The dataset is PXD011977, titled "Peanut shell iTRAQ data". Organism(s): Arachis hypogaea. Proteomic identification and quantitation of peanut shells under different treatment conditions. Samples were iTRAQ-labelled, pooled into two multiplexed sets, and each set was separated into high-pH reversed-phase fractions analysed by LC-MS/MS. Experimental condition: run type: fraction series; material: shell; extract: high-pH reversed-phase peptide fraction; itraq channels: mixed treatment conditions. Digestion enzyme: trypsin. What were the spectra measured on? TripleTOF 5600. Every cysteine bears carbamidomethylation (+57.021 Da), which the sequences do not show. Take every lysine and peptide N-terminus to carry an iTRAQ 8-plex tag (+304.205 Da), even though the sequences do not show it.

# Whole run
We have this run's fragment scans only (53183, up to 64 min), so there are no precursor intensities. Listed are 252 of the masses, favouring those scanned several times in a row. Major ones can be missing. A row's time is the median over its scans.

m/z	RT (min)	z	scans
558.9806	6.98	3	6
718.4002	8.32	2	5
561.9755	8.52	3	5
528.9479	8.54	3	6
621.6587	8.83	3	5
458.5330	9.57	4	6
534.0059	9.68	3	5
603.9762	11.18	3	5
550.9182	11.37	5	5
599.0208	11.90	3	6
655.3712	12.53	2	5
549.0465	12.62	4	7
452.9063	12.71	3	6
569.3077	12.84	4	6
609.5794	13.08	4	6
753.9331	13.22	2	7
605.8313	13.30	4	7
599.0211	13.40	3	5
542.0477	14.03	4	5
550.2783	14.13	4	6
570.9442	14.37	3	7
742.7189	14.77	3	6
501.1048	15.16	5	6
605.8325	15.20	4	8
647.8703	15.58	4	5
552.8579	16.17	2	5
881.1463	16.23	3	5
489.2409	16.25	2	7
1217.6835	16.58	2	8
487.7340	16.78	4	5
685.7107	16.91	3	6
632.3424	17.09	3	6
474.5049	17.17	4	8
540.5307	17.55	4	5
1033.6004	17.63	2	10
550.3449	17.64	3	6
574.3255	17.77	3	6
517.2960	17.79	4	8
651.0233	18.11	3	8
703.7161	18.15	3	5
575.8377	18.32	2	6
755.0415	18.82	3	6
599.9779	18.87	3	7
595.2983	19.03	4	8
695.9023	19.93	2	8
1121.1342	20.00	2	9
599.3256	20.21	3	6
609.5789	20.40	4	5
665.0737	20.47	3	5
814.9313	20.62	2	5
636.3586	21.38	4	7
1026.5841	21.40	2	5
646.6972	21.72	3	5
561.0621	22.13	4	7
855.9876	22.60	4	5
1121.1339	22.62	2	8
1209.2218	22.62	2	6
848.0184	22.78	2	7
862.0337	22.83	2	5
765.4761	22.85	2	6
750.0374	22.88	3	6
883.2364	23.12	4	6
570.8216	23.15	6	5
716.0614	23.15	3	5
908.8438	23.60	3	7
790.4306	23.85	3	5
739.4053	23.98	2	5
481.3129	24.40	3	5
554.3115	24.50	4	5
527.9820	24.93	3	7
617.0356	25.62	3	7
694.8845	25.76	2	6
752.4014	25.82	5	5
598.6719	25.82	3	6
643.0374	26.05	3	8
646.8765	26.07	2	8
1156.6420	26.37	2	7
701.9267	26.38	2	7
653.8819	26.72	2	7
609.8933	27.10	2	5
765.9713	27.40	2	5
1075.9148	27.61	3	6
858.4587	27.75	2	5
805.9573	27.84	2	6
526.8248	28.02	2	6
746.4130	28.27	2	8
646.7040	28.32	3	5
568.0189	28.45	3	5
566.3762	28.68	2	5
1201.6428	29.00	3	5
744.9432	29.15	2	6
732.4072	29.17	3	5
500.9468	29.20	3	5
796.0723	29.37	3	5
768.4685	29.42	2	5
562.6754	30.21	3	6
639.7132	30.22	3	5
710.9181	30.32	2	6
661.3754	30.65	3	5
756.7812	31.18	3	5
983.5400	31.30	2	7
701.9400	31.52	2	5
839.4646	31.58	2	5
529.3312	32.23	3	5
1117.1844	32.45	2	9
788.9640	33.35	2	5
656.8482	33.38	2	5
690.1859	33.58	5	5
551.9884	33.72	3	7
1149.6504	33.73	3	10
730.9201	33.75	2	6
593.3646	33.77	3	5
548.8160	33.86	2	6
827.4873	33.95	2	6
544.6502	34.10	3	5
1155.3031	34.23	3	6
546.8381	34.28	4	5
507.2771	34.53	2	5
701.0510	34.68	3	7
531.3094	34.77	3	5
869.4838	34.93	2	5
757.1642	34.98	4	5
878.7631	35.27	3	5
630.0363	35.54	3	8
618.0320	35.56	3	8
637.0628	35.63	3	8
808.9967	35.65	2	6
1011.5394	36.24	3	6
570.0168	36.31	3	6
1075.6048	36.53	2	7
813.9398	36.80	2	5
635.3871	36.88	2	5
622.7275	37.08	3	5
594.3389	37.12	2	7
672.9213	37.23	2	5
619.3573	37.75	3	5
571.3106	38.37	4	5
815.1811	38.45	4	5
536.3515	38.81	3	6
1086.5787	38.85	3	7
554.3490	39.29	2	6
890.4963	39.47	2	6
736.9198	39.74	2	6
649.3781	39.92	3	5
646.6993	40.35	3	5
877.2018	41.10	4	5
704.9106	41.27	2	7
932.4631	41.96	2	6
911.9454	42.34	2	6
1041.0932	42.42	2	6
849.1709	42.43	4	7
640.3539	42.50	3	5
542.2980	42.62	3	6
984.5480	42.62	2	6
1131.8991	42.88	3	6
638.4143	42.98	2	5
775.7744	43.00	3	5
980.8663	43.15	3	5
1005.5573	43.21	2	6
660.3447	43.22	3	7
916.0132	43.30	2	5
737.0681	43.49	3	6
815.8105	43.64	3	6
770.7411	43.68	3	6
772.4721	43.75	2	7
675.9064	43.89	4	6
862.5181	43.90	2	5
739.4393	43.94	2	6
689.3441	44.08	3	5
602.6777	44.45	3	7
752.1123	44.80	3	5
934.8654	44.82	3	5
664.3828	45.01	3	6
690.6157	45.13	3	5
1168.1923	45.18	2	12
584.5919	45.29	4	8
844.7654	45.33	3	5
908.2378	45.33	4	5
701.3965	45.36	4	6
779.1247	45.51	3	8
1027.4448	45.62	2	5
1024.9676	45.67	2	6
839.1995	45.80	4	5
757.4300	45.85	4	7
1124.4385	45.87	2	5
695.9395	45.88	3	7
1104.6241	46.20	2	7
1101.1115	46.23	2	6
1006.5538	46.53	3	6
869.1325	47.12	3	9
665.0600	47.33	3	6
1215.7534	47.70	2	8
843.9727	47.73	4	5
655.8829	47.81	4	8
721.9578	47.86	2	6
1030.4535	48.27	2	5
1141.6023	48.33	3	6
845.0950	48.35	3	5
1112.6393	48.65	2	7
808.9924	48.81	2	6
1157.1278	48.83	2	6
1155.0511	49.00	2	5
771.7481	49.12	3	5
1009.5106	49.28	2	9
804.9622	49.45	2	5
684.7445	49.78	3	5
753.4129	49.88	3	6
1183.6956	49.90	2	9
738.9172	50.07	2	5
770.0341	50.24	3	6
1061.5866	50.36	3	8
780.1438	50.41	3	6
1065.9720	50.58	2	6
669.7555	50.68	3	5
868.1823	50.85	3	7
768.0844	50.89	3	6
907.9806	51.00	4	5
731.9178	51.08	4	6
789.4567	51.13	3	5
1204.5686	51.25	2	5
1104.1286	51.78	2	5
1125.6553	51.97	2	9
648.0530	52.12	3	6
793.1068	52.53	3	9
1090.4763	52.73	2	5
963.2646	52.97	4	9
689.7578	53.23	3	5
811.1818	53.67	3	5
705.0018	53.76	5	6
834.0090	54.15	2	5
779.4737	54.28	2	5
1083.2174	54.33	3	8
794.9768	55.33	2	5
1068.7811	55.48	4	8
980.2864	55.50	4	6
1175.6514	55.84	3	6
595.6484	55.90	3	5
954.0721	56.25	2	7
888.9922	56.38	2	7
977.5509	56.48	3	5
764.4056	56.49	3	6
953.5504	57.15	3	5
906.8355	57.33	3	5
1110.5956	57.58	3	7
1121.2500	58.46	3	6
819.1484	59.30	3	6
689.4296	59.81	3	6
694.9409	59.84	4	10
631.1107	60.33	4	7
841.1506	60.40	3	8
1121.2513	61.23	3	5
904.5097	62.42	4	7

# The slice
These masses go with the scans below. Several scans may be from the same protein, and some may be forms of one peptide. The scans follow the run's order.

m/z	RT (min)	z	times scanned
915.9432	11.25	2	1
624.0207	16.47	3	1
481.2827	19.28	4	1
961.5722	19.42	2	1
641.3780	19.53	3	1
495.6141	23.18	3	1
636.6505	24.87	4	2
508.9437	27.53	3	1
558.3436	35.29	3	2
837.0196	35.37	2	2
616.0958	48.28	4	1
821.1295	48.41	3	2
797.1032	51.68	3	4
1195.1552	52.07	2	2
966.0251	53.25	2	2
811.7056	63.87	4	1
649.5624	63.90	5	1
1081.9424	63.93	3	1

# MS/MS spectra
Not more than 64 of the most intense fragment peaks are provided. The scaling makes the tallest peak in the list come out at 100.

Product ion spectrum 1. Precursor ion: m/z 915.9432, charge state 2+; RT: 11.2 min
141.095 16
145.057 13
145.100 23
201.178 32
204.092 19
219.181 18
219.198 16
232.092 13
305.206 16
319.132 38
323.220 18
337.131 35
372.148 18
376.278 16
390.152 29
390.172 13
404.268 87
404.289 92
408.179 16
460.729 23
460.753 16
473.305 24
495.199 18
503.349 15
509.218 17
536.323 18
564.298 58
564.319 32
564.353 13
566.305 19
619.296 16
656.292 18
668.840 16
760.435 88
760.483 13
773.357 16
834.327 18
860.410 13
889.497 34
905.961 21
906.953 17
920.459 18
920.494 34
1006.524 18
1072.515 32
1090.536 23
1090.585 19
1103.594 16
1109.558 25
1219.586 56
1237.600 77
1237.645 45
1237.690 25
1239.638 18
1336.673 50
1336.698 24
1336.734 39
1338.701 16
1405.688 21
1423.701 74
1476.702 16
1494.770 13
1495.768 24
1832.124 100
Rank 1: VCPVCSTEVSASGSS
Assignment confidence: 99%
From: E3 ubiquitin ligase BIG BROTHER-related (DS421_19g670270, A0A6B9VE88)
Peak identities: 232.092 y3-H2O+; 319.132 y4-H2O+; 337.131 y4+; 390.172 y5-H2O+; 404.289 b1+; 408.179 y5+; 495.199 y6+; 536.323 a2+; 564.319 b2+; 760.435 b4+; 920.459 b5+; 1090.536 b7-H2O+; 1219.586 b8-H2O+; 1237.600 b8+; 1336.673 b9+; 1405.688 b10-H2O+; 1423.701 b10+; 1476.702 b11-H2O+

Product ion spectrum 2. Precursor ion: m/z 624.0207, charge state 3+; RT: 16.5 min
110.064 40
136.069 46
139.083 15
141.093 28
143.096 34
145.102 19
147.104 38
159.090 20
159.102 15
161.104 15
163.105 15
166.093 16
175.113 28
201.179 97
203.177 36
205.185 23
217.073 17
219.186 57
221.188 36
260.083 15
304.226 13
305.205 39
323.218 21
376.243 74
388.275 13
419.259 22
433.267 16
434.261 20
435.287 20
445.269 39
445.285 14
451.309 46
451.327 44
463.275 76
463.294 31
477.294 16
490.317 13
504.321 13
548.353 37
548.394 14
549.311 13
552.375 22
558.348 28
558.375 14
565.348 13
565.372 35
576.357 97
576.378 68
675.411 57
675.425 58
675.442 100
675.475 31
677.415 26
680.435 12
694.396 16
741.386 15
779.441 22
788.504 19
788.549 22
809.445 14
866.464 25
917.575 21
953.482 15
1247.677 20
Rank 1: ASIVLESGDENK
Assignment confidence: 99%
From: peptidylprolyl isomerase (Ahy_A07g035872, A0A445CEP7)
Peak identities: 376.243 b1+; 435.287 a2+; 445.269 b2-H2O+; 451.327 y1+; 463.275 b2+; 558.348 b3-H2O+; 565.372 y2+; 576.357 b3+; 675.442 b4+; 694.396 y3+; 788.504 b5+; 809.445 y4+; 866.464 y5+; 917.575 b6+; 953.482 y6+

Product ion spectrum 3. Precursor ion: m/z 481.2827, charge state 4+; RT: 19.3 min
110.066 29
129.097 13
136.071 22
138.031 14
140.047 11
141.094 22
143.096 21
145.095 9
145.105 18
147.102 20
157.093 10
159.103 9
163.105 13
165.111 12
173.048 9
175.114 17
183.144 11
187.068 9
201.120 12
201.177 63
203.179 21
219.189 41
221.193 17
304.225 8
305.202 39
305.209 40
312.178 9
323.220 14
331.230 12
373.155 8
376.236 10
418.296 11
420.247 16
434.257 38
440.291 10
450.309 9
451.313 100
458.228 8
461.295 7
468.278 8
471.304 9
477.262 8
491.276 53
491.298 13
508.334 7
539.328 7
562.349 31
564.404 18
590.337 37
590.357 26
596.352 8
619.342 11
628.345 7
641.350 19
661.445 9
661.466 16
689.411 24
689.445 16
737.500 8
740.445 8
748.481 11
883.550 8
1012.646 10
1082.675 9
Rank 1: EGVVIDGEASPLK
Assignment confidence: 99%
From: Flavin-containing monooxygenase (Ahy_A06g030746, A0A445CXF2)
Peak identities: 305.209 whole tag; 331.230 y3++; 434.257 b1+; 451.313 y1+; 491.276 b2+; 562.349 a3+; 564.404 y2+; 590.337 b3+; 661.445 y3+; 689.411 b4+; 748.481 y4+

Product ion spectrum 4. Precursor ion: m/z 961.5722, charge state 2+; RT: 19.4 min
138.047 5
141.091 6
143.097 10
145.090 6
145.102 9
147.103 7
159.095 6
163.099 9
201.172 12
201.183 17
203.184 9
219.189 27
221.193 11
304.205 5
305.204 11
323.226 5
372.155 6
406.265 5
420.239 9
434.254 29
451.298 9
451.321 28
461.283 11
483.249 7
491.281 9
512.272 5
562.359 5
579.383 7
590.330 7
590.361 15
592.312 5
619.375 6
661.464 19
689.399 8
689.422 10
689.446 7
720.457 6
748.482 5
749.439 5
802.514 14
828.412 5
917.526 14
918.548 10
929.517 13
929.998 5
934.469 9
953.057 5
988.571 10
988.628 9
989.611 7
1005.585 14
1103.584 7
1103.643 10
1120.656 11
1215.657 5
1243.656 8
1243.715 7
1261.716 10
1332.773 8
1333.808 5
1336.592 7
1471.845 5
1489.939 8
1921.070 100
The same neutral mass as scan 3, at another charge and at about the same time. The peaks in common include that scan's b1+, b2+, b4+, y1+ and y4+.
Rank 1: EGVVIDGEASPLK
Assignment confidence: 99%
From: Flavin-containing monooxygenase (Ahy_A06g030746, A0A445CXF2)
Peak identities: 406.265 a1+; 434.254 b1+; 451.321 y1+; 491.281 b2+; 562.359 a3+; 661.464 y3+; 689.422 b4+; 748.482 y4+; 917.526 b6+; 953.057 precursor-NH3++; 988.571 y7-NH3+; 1005.585 y7+; 1103.584 b8+; 1243.656 b10-H2O+; 1332.773 y10+; 1471.845 y12-NH3+

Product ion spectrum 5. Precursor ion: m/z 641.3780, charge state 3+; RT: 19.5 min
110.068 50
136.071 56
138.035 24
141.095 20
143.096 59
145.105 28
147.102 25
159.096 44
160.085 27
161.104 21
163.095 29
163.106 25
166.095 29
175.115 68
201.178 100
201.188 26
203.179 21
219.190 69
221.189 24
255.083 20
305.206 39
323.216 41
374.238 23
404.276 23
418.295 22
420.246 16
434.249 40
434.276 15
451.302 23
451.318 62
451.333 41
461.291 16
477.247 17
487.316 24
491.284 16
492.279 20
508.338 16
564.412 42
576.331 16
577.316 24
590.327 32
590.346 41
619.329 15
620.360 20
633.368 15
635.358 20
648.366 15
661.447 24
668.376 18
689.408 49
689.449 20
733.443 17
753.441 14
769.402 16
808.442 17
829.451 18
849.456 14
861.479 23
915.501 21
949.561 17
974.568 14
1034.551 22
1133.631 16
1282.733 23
The same neutral mass as scan 3, in a different charge state and at about the same time. Recurring here: that scan's b1+, b2+, b3+, b4+, y1+, y2+ and y3+.
Rank 1: EGVVIDGEASPLK
Assignment confidence: 99%
From: Flavin-containing monooxygenase (Ahy_A06g030746, A0A445CXF2)
Peak identities: 434.249 b1+; 451.318 y1+; 491.284 b2+; 564.412 y2+; 590.346 b3+; 635.358 precursor-H2O+++; 661.447 y3+; 689.408 b4+

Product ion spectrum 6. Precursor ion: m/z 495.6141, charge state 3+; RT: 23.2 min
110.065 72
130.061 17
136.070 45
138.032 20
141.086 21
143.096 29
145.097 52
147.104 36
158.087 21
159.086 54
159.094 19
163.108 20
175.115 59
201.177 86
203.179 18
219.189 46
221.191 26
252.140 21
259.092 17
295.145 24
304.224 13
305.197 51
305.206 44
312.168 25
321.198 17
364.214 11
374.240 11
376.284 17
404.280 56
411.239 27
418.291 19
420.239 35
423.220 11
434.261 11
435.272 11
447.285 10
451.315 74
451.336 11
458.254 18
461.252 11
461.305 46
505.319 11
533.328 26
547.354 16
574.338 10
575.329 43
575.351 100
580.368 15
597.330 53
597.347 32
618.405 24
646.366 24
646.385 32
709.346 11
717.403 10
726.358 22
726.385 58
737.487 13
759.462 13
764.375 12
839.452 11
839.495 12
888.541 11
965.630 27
Rank 1: VGNALEWVHR
Assignment confidence: 99%
From: Delta(24)-sterol reductase (Ahy_B03g067855, A0A445A7Z2)
Peak identities: 159.094 imm. W; 376.284 a1+; 404.280 b1+; 411.239 y3+; 461.305 b2+; 547.354 a3+; 575.351 b3+; 597.330 y4+; 646.385 b4+; 709.346 y5-NH3+; 726.358 y5+; 759.462 b5+; 839.452 y6+

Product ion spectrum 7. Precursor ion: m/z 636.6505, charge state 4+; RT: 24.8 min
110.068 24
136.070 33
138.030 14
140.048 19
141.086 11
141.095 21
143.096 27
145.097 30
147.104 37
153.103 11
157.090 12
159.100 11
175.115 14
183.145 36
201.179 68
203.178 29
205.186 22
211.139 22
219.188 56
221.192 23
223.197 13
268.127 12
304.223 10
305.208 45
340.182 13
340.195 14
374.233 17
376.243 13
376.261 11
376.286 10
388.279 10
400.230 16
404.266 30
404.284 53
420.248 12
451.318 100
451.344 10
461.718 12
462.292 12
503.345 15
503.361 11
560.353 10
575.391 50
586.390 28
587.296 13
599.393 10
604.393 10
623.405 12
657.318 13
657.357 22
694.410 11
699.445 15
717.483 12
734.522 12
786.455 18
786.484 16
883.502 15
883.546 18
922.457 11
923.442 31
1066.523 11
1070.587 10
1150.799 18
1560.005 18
Rank 1: VVTLKPIEATPSTFK
Assignment confidence: 99%
From: Ureidoglycolate hydrolase (Ahy_B09g099120, A0A444XTU3)
Peak identities: 376.286 a1+; 404.284 b1+; 451.318 y1+; 503.345 b2+; 575.391 b5++; 586.390 b3-H2O+; 604.393 b3+; 699.445 y3+; 717.483 b4+; 786.455 y4+; 883.502 y5+; 1560.005 b9+

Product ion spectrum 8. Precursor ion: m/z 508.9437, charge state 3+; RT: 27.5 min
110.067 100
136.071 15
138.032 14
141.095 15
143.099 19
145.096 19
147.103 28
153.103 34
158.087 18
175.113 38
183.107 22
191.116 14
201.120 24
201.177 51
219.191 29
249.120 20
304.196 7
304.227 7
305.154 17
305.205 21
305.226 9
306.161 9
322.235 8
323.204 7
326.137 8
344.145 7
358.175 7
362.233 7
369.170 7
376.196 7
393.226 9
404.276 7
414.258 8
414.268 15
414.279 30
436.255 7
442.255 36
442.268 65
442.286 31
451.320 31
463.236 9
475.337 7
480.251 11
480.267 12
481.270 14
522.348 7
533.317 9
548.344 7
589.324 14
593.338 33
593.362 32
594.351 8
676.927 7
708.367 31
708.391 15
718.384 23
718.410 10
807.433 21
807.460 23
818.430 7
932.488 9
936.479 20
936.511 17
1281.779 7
Rank 1: HFEVDLSAFR
Assignment confidence: 99%
From: Delta(24)-sterol reductase (Ahy_B03g067855, A0A445A7Z2)
Peak identities: 326.137 int EVD-H2O; 344.145 int EVD; 376.196 y3-NH3+; 393.226 y3+; 414.279 a1+; 442.268 b1+; 463.236 y4-NH3+; 480.251 y4+; 593.338 y5+; 708.367 y6+; 718.384 b3+; 807.433 y7+; 932.488 b5+; 936.479 y8+

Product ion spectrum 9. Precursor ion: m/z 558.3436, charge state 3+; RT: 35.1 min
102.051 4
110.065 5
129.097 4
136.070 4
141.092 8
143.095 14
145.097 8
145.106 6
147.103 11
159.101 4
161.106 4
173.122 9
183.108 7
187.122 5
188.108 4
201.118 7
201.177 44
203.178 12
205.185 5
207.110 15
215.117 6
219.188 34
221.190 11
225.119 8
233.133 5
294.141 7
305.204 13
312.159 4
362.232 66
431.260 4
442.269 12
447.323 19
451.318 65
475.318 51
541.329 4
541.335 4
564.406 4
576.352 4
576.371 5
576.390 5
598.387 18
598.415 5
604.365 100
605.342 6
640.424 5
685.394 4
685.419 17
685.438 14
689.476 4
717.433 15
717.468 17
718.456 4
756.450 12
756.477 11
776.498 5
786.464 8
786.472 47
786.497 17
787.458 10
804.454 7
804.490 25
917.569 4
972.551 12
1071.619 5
Rank 1: GIELSLASFK
Assignment confidence: 99%
From: Short-chain dehydrogenase reductase 3b (Ahy_B06g080759, A0A444YIY0)
Peak identities: 362.232 b1+; 447.323 a2+; 451.318 y1+; 475.318 b2+; 576.371 a3+; 598.387 y2+; 604.365 b3+; 685.419 y3+; 717.433 b4+; 756.450 y4+; 786.464 b5-H2O+; 804.490 b5+; 917.569 b6+

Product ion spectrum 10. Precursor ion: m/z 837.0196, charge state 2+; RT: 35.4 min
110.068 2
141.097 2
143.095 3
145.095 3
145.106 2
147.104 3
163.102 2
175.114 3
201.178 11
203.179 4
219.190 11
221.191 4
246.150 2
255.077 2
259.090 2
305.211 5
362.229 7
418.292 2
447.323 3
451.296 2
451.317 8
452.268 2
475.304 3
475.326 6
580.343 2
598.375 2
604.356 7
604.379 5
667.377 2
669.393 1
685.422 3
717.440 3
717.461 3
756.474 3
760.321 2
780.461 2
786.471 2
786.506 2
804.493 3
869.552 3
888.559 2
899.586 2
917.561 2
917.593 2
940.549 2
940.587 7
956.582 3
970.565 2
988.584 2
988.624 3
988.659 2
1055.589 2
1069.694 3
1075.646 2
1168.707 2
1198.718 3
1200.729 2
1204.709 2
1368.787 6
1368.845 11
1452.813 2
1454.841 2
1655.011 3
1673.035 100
Same neutral mass as scan 9, at another charge and at about the same time. The peaks in common include scan 9's b1+, b2+, b3+, b4+, b6+, y1+, y2+ and y3+.
Rank 1: GIELSLASFK
Assignment confidence: 99%
From: Short-chain dehydrogenase reductase 3b (Ahy_B06g080759, A0A444YIY0)
Peak identities: 305.211 whole tag; 362.229 b1+; 447.323 a2+; 451.317 y1+; 475.326 b2+; 598.375 y2+; 604.356 b3+; 685.422 y3+; 717.440 b4+; 786.471 b5-H2O+; 869.552 y5+; 917.561 b6+; 956.582 y6+; 988.584 b7+; 1075.646 b8+; 1198.718 y8+; 1204.709 b9-H2O+

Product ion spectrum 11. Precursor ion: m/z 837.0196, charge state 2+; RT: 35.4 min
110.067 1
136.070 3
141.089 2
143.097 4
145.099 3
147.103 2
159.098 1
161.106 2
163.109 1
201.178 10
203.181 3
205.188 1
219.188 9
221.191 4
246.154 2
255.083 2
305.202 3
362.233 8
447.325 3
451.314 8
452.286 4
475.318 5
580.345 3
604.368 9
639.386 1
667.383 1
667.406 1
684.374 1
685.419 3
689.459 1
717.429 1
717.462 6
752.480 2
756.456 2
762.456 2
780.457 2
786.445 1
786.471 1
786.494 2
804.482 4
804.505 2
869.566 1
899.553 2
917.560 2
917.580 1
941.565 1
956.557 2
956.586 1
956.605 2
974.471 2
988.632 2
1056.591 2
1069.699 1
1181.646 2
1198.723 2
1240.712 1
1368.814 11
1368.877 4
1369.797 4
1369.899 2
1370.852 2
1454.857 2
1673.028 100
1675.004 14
The same precursor as scan 10 and at about the same time. Recurring here: that scan's b1+, b2+, b3+, b6+, y1+, y3+ and y6+.
Rank 1: GIELSLASFK
Assignment confidence: 99%
From: Short-chain dehydrogenase reductase 3b (Ahy_B06g080759, A0A444YIY0)
Peak identities: 362.233 b1+; 447.325 a2+; 451.314 y1+; 475.318 b2+; 604.368 b3+; 667.406 y3-H2O+; 685.419 y3+; 756.456 y4+; 786.471 b5-H2O+; 804.482 b5+; 899.553 b6-H2O+; 917.560 b6+; 956.586 y6+

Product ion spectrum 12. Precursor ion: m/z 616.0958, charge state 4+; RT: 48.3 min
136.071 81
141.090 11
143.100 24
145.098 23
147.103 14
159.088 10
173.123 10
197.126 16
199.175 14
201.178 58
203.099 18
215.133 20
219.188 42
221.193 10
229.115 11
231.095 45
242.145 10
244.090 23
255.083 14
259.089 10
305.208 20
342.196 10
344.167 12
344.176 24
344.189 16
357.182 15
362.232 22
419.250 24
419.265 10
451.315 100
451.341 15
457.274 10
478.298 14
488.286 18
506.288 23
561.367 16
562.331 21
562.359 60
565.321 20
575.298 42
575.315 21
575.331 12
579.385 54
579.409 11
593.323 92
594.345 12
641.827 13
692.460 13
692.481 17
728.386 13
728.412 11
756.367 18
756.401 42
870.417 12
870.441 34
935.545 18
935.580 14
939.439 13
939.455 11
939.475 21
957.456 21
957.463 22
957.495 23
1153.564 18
Rank 1: GGSSYNSLTELIDQLQK
Assignment confidence: 99%
From: Glycosyltransferase (Ahy_A03g011357, A0A445DQH5)
Peak identities: 362.232 b1+; 419.250 b2+; 451.315 y1+; 478.298 a3+; 488.286 b3-H2O+; 506.288 b3+; 561.367 y2-H2O+; 562.359 y2-NH3+; 565.321 a4+; 575.315 b4-H2O+; 579.385 y2+; 593.323 b4+; 692.460 y3+; 870.417 b6+; 935.545 y5+; 939.455 b7-H2O+; 957.456 b7+; 1153.564 b9-H2O+

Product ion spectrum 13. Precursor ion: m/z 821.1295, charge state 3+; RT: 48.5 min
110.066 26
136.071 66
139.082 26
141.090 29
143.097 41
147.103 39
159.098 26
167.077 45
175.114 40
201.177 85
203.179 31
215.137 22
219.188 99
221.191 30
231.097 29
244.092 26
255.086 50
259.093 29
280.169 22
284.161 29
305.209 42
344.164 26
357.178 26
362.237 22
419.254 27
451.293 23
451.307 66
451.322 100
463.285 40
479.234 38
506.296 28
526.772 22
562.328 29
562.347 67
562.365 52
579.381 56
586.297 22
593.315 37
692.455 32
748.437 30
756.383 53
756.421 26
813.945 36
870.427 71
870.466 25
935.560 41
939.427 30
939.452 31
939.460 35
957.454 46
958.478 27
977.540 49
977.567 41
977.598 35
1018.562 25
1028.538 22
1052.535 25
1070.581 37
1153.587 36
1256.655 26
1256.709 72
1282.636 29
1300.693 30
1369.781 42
Same neutral mass as scan 12, at another charge and at about the same time. Recurring here: that scan's b3+, b4+, b6+, b7+, y1+, y2+, y3+ and y5+.
Rank 1: GGSSYNSLTELIDQLQK
Assignment confidence: 99%
From: Glycosyltransferase (Ahy_A03g011357, A0A445DQH5)
Peak identities: 357.178 int IDQ; 362.237 b1+; 419.254 b2+; 451.322 y1+; 506.296 b3+; 562.347 y2-NH3+; 579.381 y2+; 593.315 b4+; 692.455 y3+; 756.383 b5+; 870.427 b6+; 935.560 y5+; 939.452 b7-H2O+; 957.454 b7+; 1052.535 b8-H2O+; 1153.587 b9-H2O+; 1282.636 b10-H2O+

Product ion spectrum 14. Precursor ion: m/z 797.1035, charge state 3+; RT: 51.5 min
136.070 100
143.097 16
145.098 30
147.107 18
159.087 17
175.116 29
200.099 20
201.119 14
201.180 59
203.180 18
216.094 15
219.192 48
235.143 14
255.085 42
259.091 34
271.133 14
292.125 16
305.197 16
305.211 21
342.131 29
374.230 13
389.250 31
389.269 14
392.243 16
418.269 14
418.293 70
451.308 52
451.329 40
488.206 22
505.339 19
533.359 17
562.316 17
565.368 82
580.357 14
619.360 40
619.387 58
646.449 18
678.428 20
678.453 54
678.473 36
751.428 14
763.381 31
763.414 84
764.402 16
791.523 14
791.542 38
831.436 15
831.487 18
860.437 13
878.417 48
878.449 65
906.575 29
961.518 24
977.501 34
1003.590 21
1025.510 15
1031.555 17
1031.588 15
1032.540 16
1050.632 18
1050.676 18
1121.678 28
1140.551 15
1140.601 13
Rank 1: LFLLDSGAQYVDGTTDITR
Assignment confidence: 99%
From: Xaa-Pro aminopeptidase P (Ahy_B06g081049, A0A444YJZ9)
Peak identities: 175.116 y1+; 305.211 whole tag; 389.250 y3+; 418.293 b1+; 565.368 b2+; 678.453 b3+; 763.381 y7+; 791.542 b4+; 878.417 y8+; 906.575 b5+; 977.501 y9+; 1050.632 b7+; 1140.551 y10+

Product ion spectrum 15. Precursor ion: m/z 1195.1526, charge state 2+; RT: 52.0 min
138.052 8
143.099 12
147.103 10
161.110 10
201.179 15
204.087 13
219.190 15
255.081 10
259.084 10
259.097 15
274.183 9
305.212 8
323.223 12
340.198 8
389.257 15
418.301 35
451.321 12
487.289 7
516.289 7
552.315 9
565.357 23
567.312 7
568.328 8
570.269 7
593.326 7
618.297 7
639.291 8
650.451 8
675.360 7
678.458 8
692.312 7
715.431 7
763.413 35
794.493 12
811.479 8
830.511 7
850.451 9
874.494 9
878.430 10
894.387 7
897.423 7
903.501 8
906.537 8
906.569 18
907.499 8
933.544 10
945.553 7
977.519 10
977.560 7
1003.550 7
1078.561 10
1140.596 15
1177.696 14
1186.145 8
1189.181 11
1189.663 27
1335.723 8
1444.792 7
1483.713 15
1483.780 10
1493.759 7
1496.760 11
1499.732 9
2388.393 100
Same neutral mass as scan 14, in a different charge state. Recurring here: that scan's b1+, b3+, b5+, y3+ and y8+.
Rank 1: LFLLDSGAQYVDGTTDITR
Assignment confidence: 90%
From: Xaa-Pro aminopeptidase P (Ahy_B06g081049, A0A444YJZ9)
Peak identities: 389.257 y3+; 418.301 b1+; 650.451 a3+; 678.458 b3+; 763.413 y7+; 878.430 y8+; 906.569 b5+; 1186.145 precursor-H2O++; 1483.713 y14+

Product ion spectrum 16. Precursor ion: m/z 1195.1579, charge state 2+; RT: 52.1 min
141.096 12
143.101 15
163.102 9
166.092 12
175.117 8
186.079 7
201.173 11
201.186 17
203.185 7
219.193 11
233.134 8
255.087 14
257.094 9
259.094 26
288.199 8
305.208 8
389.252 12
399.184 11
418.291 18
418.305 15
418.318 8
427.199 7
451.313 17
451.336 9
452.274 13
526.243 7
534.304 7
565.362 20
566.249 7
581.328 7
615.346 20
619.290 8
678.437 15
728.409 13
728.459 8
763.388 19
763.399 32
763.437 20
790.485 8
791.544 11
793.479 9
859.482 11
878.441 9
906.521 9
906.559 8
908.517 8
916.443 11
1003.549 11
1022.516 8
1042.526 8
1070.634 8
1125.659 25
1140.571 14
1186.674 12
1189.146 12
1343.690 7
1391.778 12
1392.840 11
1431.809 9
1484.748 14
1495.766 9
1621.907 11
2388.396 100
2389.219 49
The same precursor as scan 15 and at about the same time. Shared peaks include scan 15's b1+, b5+, y3+ and y7+.
Rank 1: LFLLDSGAQYVDGTTDITR
Assignment confidence: 98%
From: Xaa-Pro aminopeptidase P (Ahy_B06g081049, A0A444YJZ9)
Peak identities: 175.117 y1+; 389.252 y3+; 418.291 b1+; 565.362 b2+; 678.437 b3+; 763.399 y7+; 791.544 b4+; 906.559 b5+; 1140.571 y10+

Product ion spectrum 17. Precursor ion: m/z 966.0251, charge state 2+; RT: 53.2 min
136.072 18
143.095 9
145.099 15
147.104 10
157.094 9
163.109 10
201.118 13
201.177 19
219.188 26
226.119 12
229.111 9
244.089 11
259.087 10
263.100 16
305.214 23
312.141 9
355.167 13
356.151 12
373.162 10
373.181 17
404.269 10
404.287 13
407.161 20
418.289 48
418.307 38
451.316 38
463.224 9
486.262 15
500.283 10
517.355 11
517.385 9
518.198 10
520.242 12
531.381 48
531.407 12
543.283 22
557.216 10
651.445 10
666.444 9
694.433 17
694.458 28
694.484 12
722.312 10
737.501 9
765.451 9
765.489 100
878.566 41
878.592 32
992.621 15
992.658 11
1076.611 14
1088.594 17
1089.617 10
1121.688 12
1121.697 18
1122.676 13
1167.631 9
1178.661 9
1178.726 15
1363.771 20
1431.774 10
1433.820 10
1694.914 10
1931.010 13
Rank 1: LLYAINEGQGSFDLS
Assignment confidence: 99%
From: HECT-type E3 ubiquitin transferase (Ahy_A03g016420, A0A445E3E8)
Peak identities: 305.214 whole tag; 418.289 b1+; 463.224 y4-H2O+; 531.381 b2+; 666.444 a3+; 694.433 b3+; 765.489 b4+; 878.566 b5+; 992.621 b6+; 1178.661 b8+; 1363.771 b10+; 1931.010 precursor+

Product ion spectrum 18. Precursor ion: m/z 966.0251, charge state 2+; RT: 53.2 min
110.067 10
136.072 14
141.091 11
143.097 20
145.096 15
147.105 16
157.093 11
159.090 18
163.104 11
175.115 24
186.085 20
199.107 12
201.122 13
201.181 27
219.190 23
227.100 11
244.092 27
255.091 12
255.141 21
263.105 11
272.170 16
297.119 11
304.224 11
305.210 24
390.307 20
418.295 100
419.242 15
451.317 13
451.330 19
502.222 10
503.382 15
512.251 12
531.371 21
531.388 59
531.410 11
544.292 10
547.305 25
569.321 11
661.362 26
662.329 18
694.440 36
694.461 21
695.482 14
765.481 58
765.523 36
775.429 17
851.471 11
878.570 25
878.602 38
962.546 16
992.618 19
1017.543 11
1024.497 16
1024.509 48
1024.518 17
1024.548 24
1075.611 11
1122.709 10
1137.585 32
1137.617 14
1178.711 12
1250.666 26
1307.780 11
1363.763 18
The same precursor as scan 17 and at about the same time. Recurring here: scan 17's b1+, b2+, b3+, b4+, b5+, b6+ and b10+.
Rank 1: LLYAINEGQGSFDLS
Assignment confidence: 99%
From: HECT-type E3 ubiquitin transferase (Ahy_A03g016420, A0A445E3E8)
Peak identities: 201.122 y2-H2O+; 390.307 a1+; 418.295 b1+; 503.382 a2+; 531.388 b2+; 694.440 b3+; 765.481 b4+; 878.570 b5+; 992.618 b6+; 1363.763 b10+

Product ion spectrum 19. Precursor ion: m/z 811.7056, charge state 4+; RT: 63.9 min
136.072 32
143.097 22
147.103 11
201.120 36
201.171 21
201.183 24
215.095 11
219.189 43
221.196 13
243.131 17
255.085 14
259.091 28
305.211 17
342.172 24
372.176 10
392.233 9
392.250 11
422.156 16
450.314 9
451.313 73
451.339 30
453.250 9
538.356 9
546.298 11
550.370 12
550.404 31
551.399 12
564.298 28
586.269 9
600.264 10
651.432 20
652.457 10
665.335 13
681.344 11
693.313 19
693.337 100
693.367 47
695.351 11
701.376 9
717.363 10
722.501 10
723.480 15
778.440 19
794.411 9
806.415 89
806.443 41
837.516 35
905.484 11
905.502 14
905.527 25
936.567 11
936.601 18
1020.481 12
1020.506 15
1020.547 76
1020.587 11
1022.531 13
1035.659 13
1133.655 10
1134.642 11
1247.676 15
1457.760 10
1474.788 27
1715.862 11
Rank 1: SGDEIVDINNLEEYISLVVDATVK
Assignment confidence: 90%
From: HECT-type E3 ubiquitin transferase (Ahy_A03g016420, A0A445E3E8)
Peak identities: 305.211 whole tag; 372.176 int LEE; 392.250 b1+; 422.156 int EEY; 451.313 y1+; 564.298 b3+; 651.432 y3+; 665.335 a4+; 693.337 b4+; 806.415 b5+; 905.484 b6+; 936.567 y6+; 1020.506 b7+; 1457.760 b11-NH3+; 1474.788 b11+

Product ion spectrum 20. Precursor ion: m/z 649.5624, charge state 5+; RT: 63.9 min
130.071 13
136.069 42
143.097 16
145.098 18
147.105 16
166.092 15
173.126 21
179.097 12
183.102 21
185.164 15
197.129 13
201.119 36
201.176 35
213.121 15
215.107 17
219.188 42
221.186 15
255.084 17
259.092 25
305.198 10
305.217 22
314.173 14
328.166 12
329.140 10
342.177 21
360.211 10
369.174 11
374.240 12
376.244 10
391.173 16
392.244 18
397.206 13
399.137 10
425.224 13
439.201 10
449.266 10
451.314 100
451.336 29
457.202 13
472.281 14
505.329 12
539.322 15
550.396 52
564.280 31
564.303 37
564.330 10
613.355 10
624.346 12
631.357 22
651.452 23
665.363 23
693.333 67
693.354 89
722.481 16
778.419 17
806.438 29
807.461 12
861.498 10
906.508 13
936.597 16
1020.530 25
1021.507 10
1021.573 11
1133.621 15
Same neutral mass as scan 19, at another charge and at about the same time. Recurring here: scan 19's b1+, b3+, b4+ and y1+.
Rank 1: SGDEIVDINNLEEYISLVVDATVK
Assignment confidence: 90%
From: HECT-type E3 ubiquitin transferase (Ahy_A03g016420, A0A445E3E8)
Peak identities: 305.217 whole tag; 314.173 int VVD; 392.244 b1+; 449.266 b2+; 451.314 y1+; 550.396 y2+; 564.303 b3+; 651.452 y3+; 693.333 b4+; 722.481 y4+; 806.438 b5+; 936.597 y6+; 1020.530 b7+; 1133.621 b8+

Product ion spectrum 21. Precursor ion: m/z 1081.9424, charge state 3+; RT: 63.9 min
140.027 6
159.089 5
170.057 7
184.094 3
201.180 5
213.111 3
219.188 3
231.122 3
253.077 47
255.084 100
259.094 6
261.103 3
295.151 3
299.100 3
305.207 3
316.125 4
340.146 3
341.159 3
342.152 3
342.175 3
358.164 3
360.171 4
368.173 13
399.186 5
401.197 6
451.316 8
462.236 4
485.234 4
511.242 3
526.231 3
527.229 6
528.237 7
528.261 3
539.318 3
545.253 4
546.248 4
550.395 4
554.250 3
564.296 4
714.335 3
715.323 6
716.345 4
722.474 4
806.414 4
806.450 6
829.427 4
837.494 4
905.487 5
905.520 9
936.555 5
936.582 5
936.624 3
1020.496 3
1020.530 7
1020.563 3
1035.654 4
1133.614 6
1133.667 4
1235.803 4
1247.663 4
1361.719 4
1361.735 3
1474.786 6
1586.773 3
Same neutral mass as scan 19, at another charge and at about the same time. The peaks in common include scan 19's b3+, b5+, b6+, b11+, y1+ and y6+.
Rank 1: SGDEIVDINNLEEYISLVVDATVK
Assignment confidence: 99%
From: HECT-type E3 ubiquitin transferase (Ahy_A03g016420, A0A445E3E8)
Peak identities: 451.316 y1+; 550.395 y2+; 564.296 b3+; 722.474 y4+; 806.414 b5+; 837.494 y5+; 905.487 b6+; 936.555 y6+; 1020.530 b7+; 1035.654 y7+; 1133.614 b8+; 1247.663 b9+; 1474.786 b11+; 1586.773 b12-NH3+

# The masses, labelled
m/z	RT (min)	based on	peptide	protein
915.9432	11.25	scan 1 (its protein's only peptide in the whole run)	VCPVCSTEVSASGSS	E3 ubiquitin ligase BIG BROTHER-related (A0A6B9VE88) (rests on one peptide)
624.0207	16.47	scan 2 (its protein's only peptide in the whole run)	ASIVLESGDENK	peptidylprolyl isomerase (A0A445CEP7) (rests on one peptide)
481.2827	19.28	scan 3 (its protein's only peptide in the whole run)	EGVVIDGEASPLK	Flavin-containing monooxygenase (A0A445CXF2) (rests on one peptide)
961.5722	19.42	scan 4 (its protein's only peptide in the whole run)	EGVVIDGEASPLK	Flavin-containing monooxygenase (A0A445CXF2) (rests on one peptide)
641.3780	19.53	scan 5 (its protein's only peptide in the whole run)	EGVVIDGEASPLK	Flavin-containing monooxygenase (A0A445CXF2) (rests on one peptide)
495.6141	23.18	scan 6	VGNALEWVHR	Delta(24)-sterol reductase (A0A445A7Z2)
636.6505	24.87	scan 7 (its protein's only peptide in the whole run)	VVTLKPIEATPSTFK	Ureidoglycolate hydrolase (A0A444XTU3) (rests on one peptide)
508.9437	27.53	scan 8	HFEVDLSAFR	Delta(24)-sterol reductase (A0A445A7Z2)
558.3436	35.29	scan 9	GIELSLASFK	Short-chain dehydrogenase reductase 3b (A0A444YIY0)
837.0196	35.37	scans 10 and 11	GIELSLASFK	Short-chain dehydrogenase reductase 3b (A0A444YIY0)
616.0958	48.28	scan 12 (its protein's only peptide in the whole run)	GGSSYNSLTELIDQLQK	Glycosyltransferase (A0A445DQH5) (rests on one peptide)
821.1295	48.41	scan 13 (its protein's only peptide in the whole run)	GGSSYNSLTELIDQLQK	Glycosyltransferase (A0A445DQH5) (rests on one peptide)
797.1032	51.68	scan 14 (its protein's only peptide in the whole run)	LFLLDSGAQYVDGTTDITR	Xaa-Pro aminopeptidase P (A0A444YJZ9) (rests on one peptide)
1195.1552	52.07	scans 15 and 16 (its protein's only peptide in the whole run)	LFLLDSGAQYVDGTTDITR	Xaa-Pro aminopeptidase P (A0A444YJZ9) (rests on one peptide)
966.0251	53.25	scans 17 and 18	LLYAINEGQGSFDLS	HECT-type E3 ubiquitin transferase (A0A445E3E8)
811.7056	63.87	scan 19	SGDEIVDINNLEEYISLVVDATVK	HECT-type E3 ubiquitin transferase (A0A445E3E8)
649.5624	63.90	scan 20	SGDEIVDINNLEEYISLVVDATVK	HECT-type E3 ubiquitin transferase (A0A445E3E8)
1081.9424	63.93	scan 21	SGDEIVDINNLEEYISLVVDATVK	HECT-type E3 ubiquitin transferase (A0A445E3E8)

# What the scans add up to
- Scans 6 and 8: 2 peptides of Delta(24)-sterol reductase (Ahy_B03g067855, A0A445A7Z2). These scans cover residues 106-115 and 404-413 of its 567 residues.
- Scans 17, 18, 19, 20 and 21: 2 peptides of HECT-type E3 ubiquitin transferase (Ahy_A03g016420, A0A445E3E8). These scans cover residues 1809-1832 and 1989-2003 of its 2003 residues.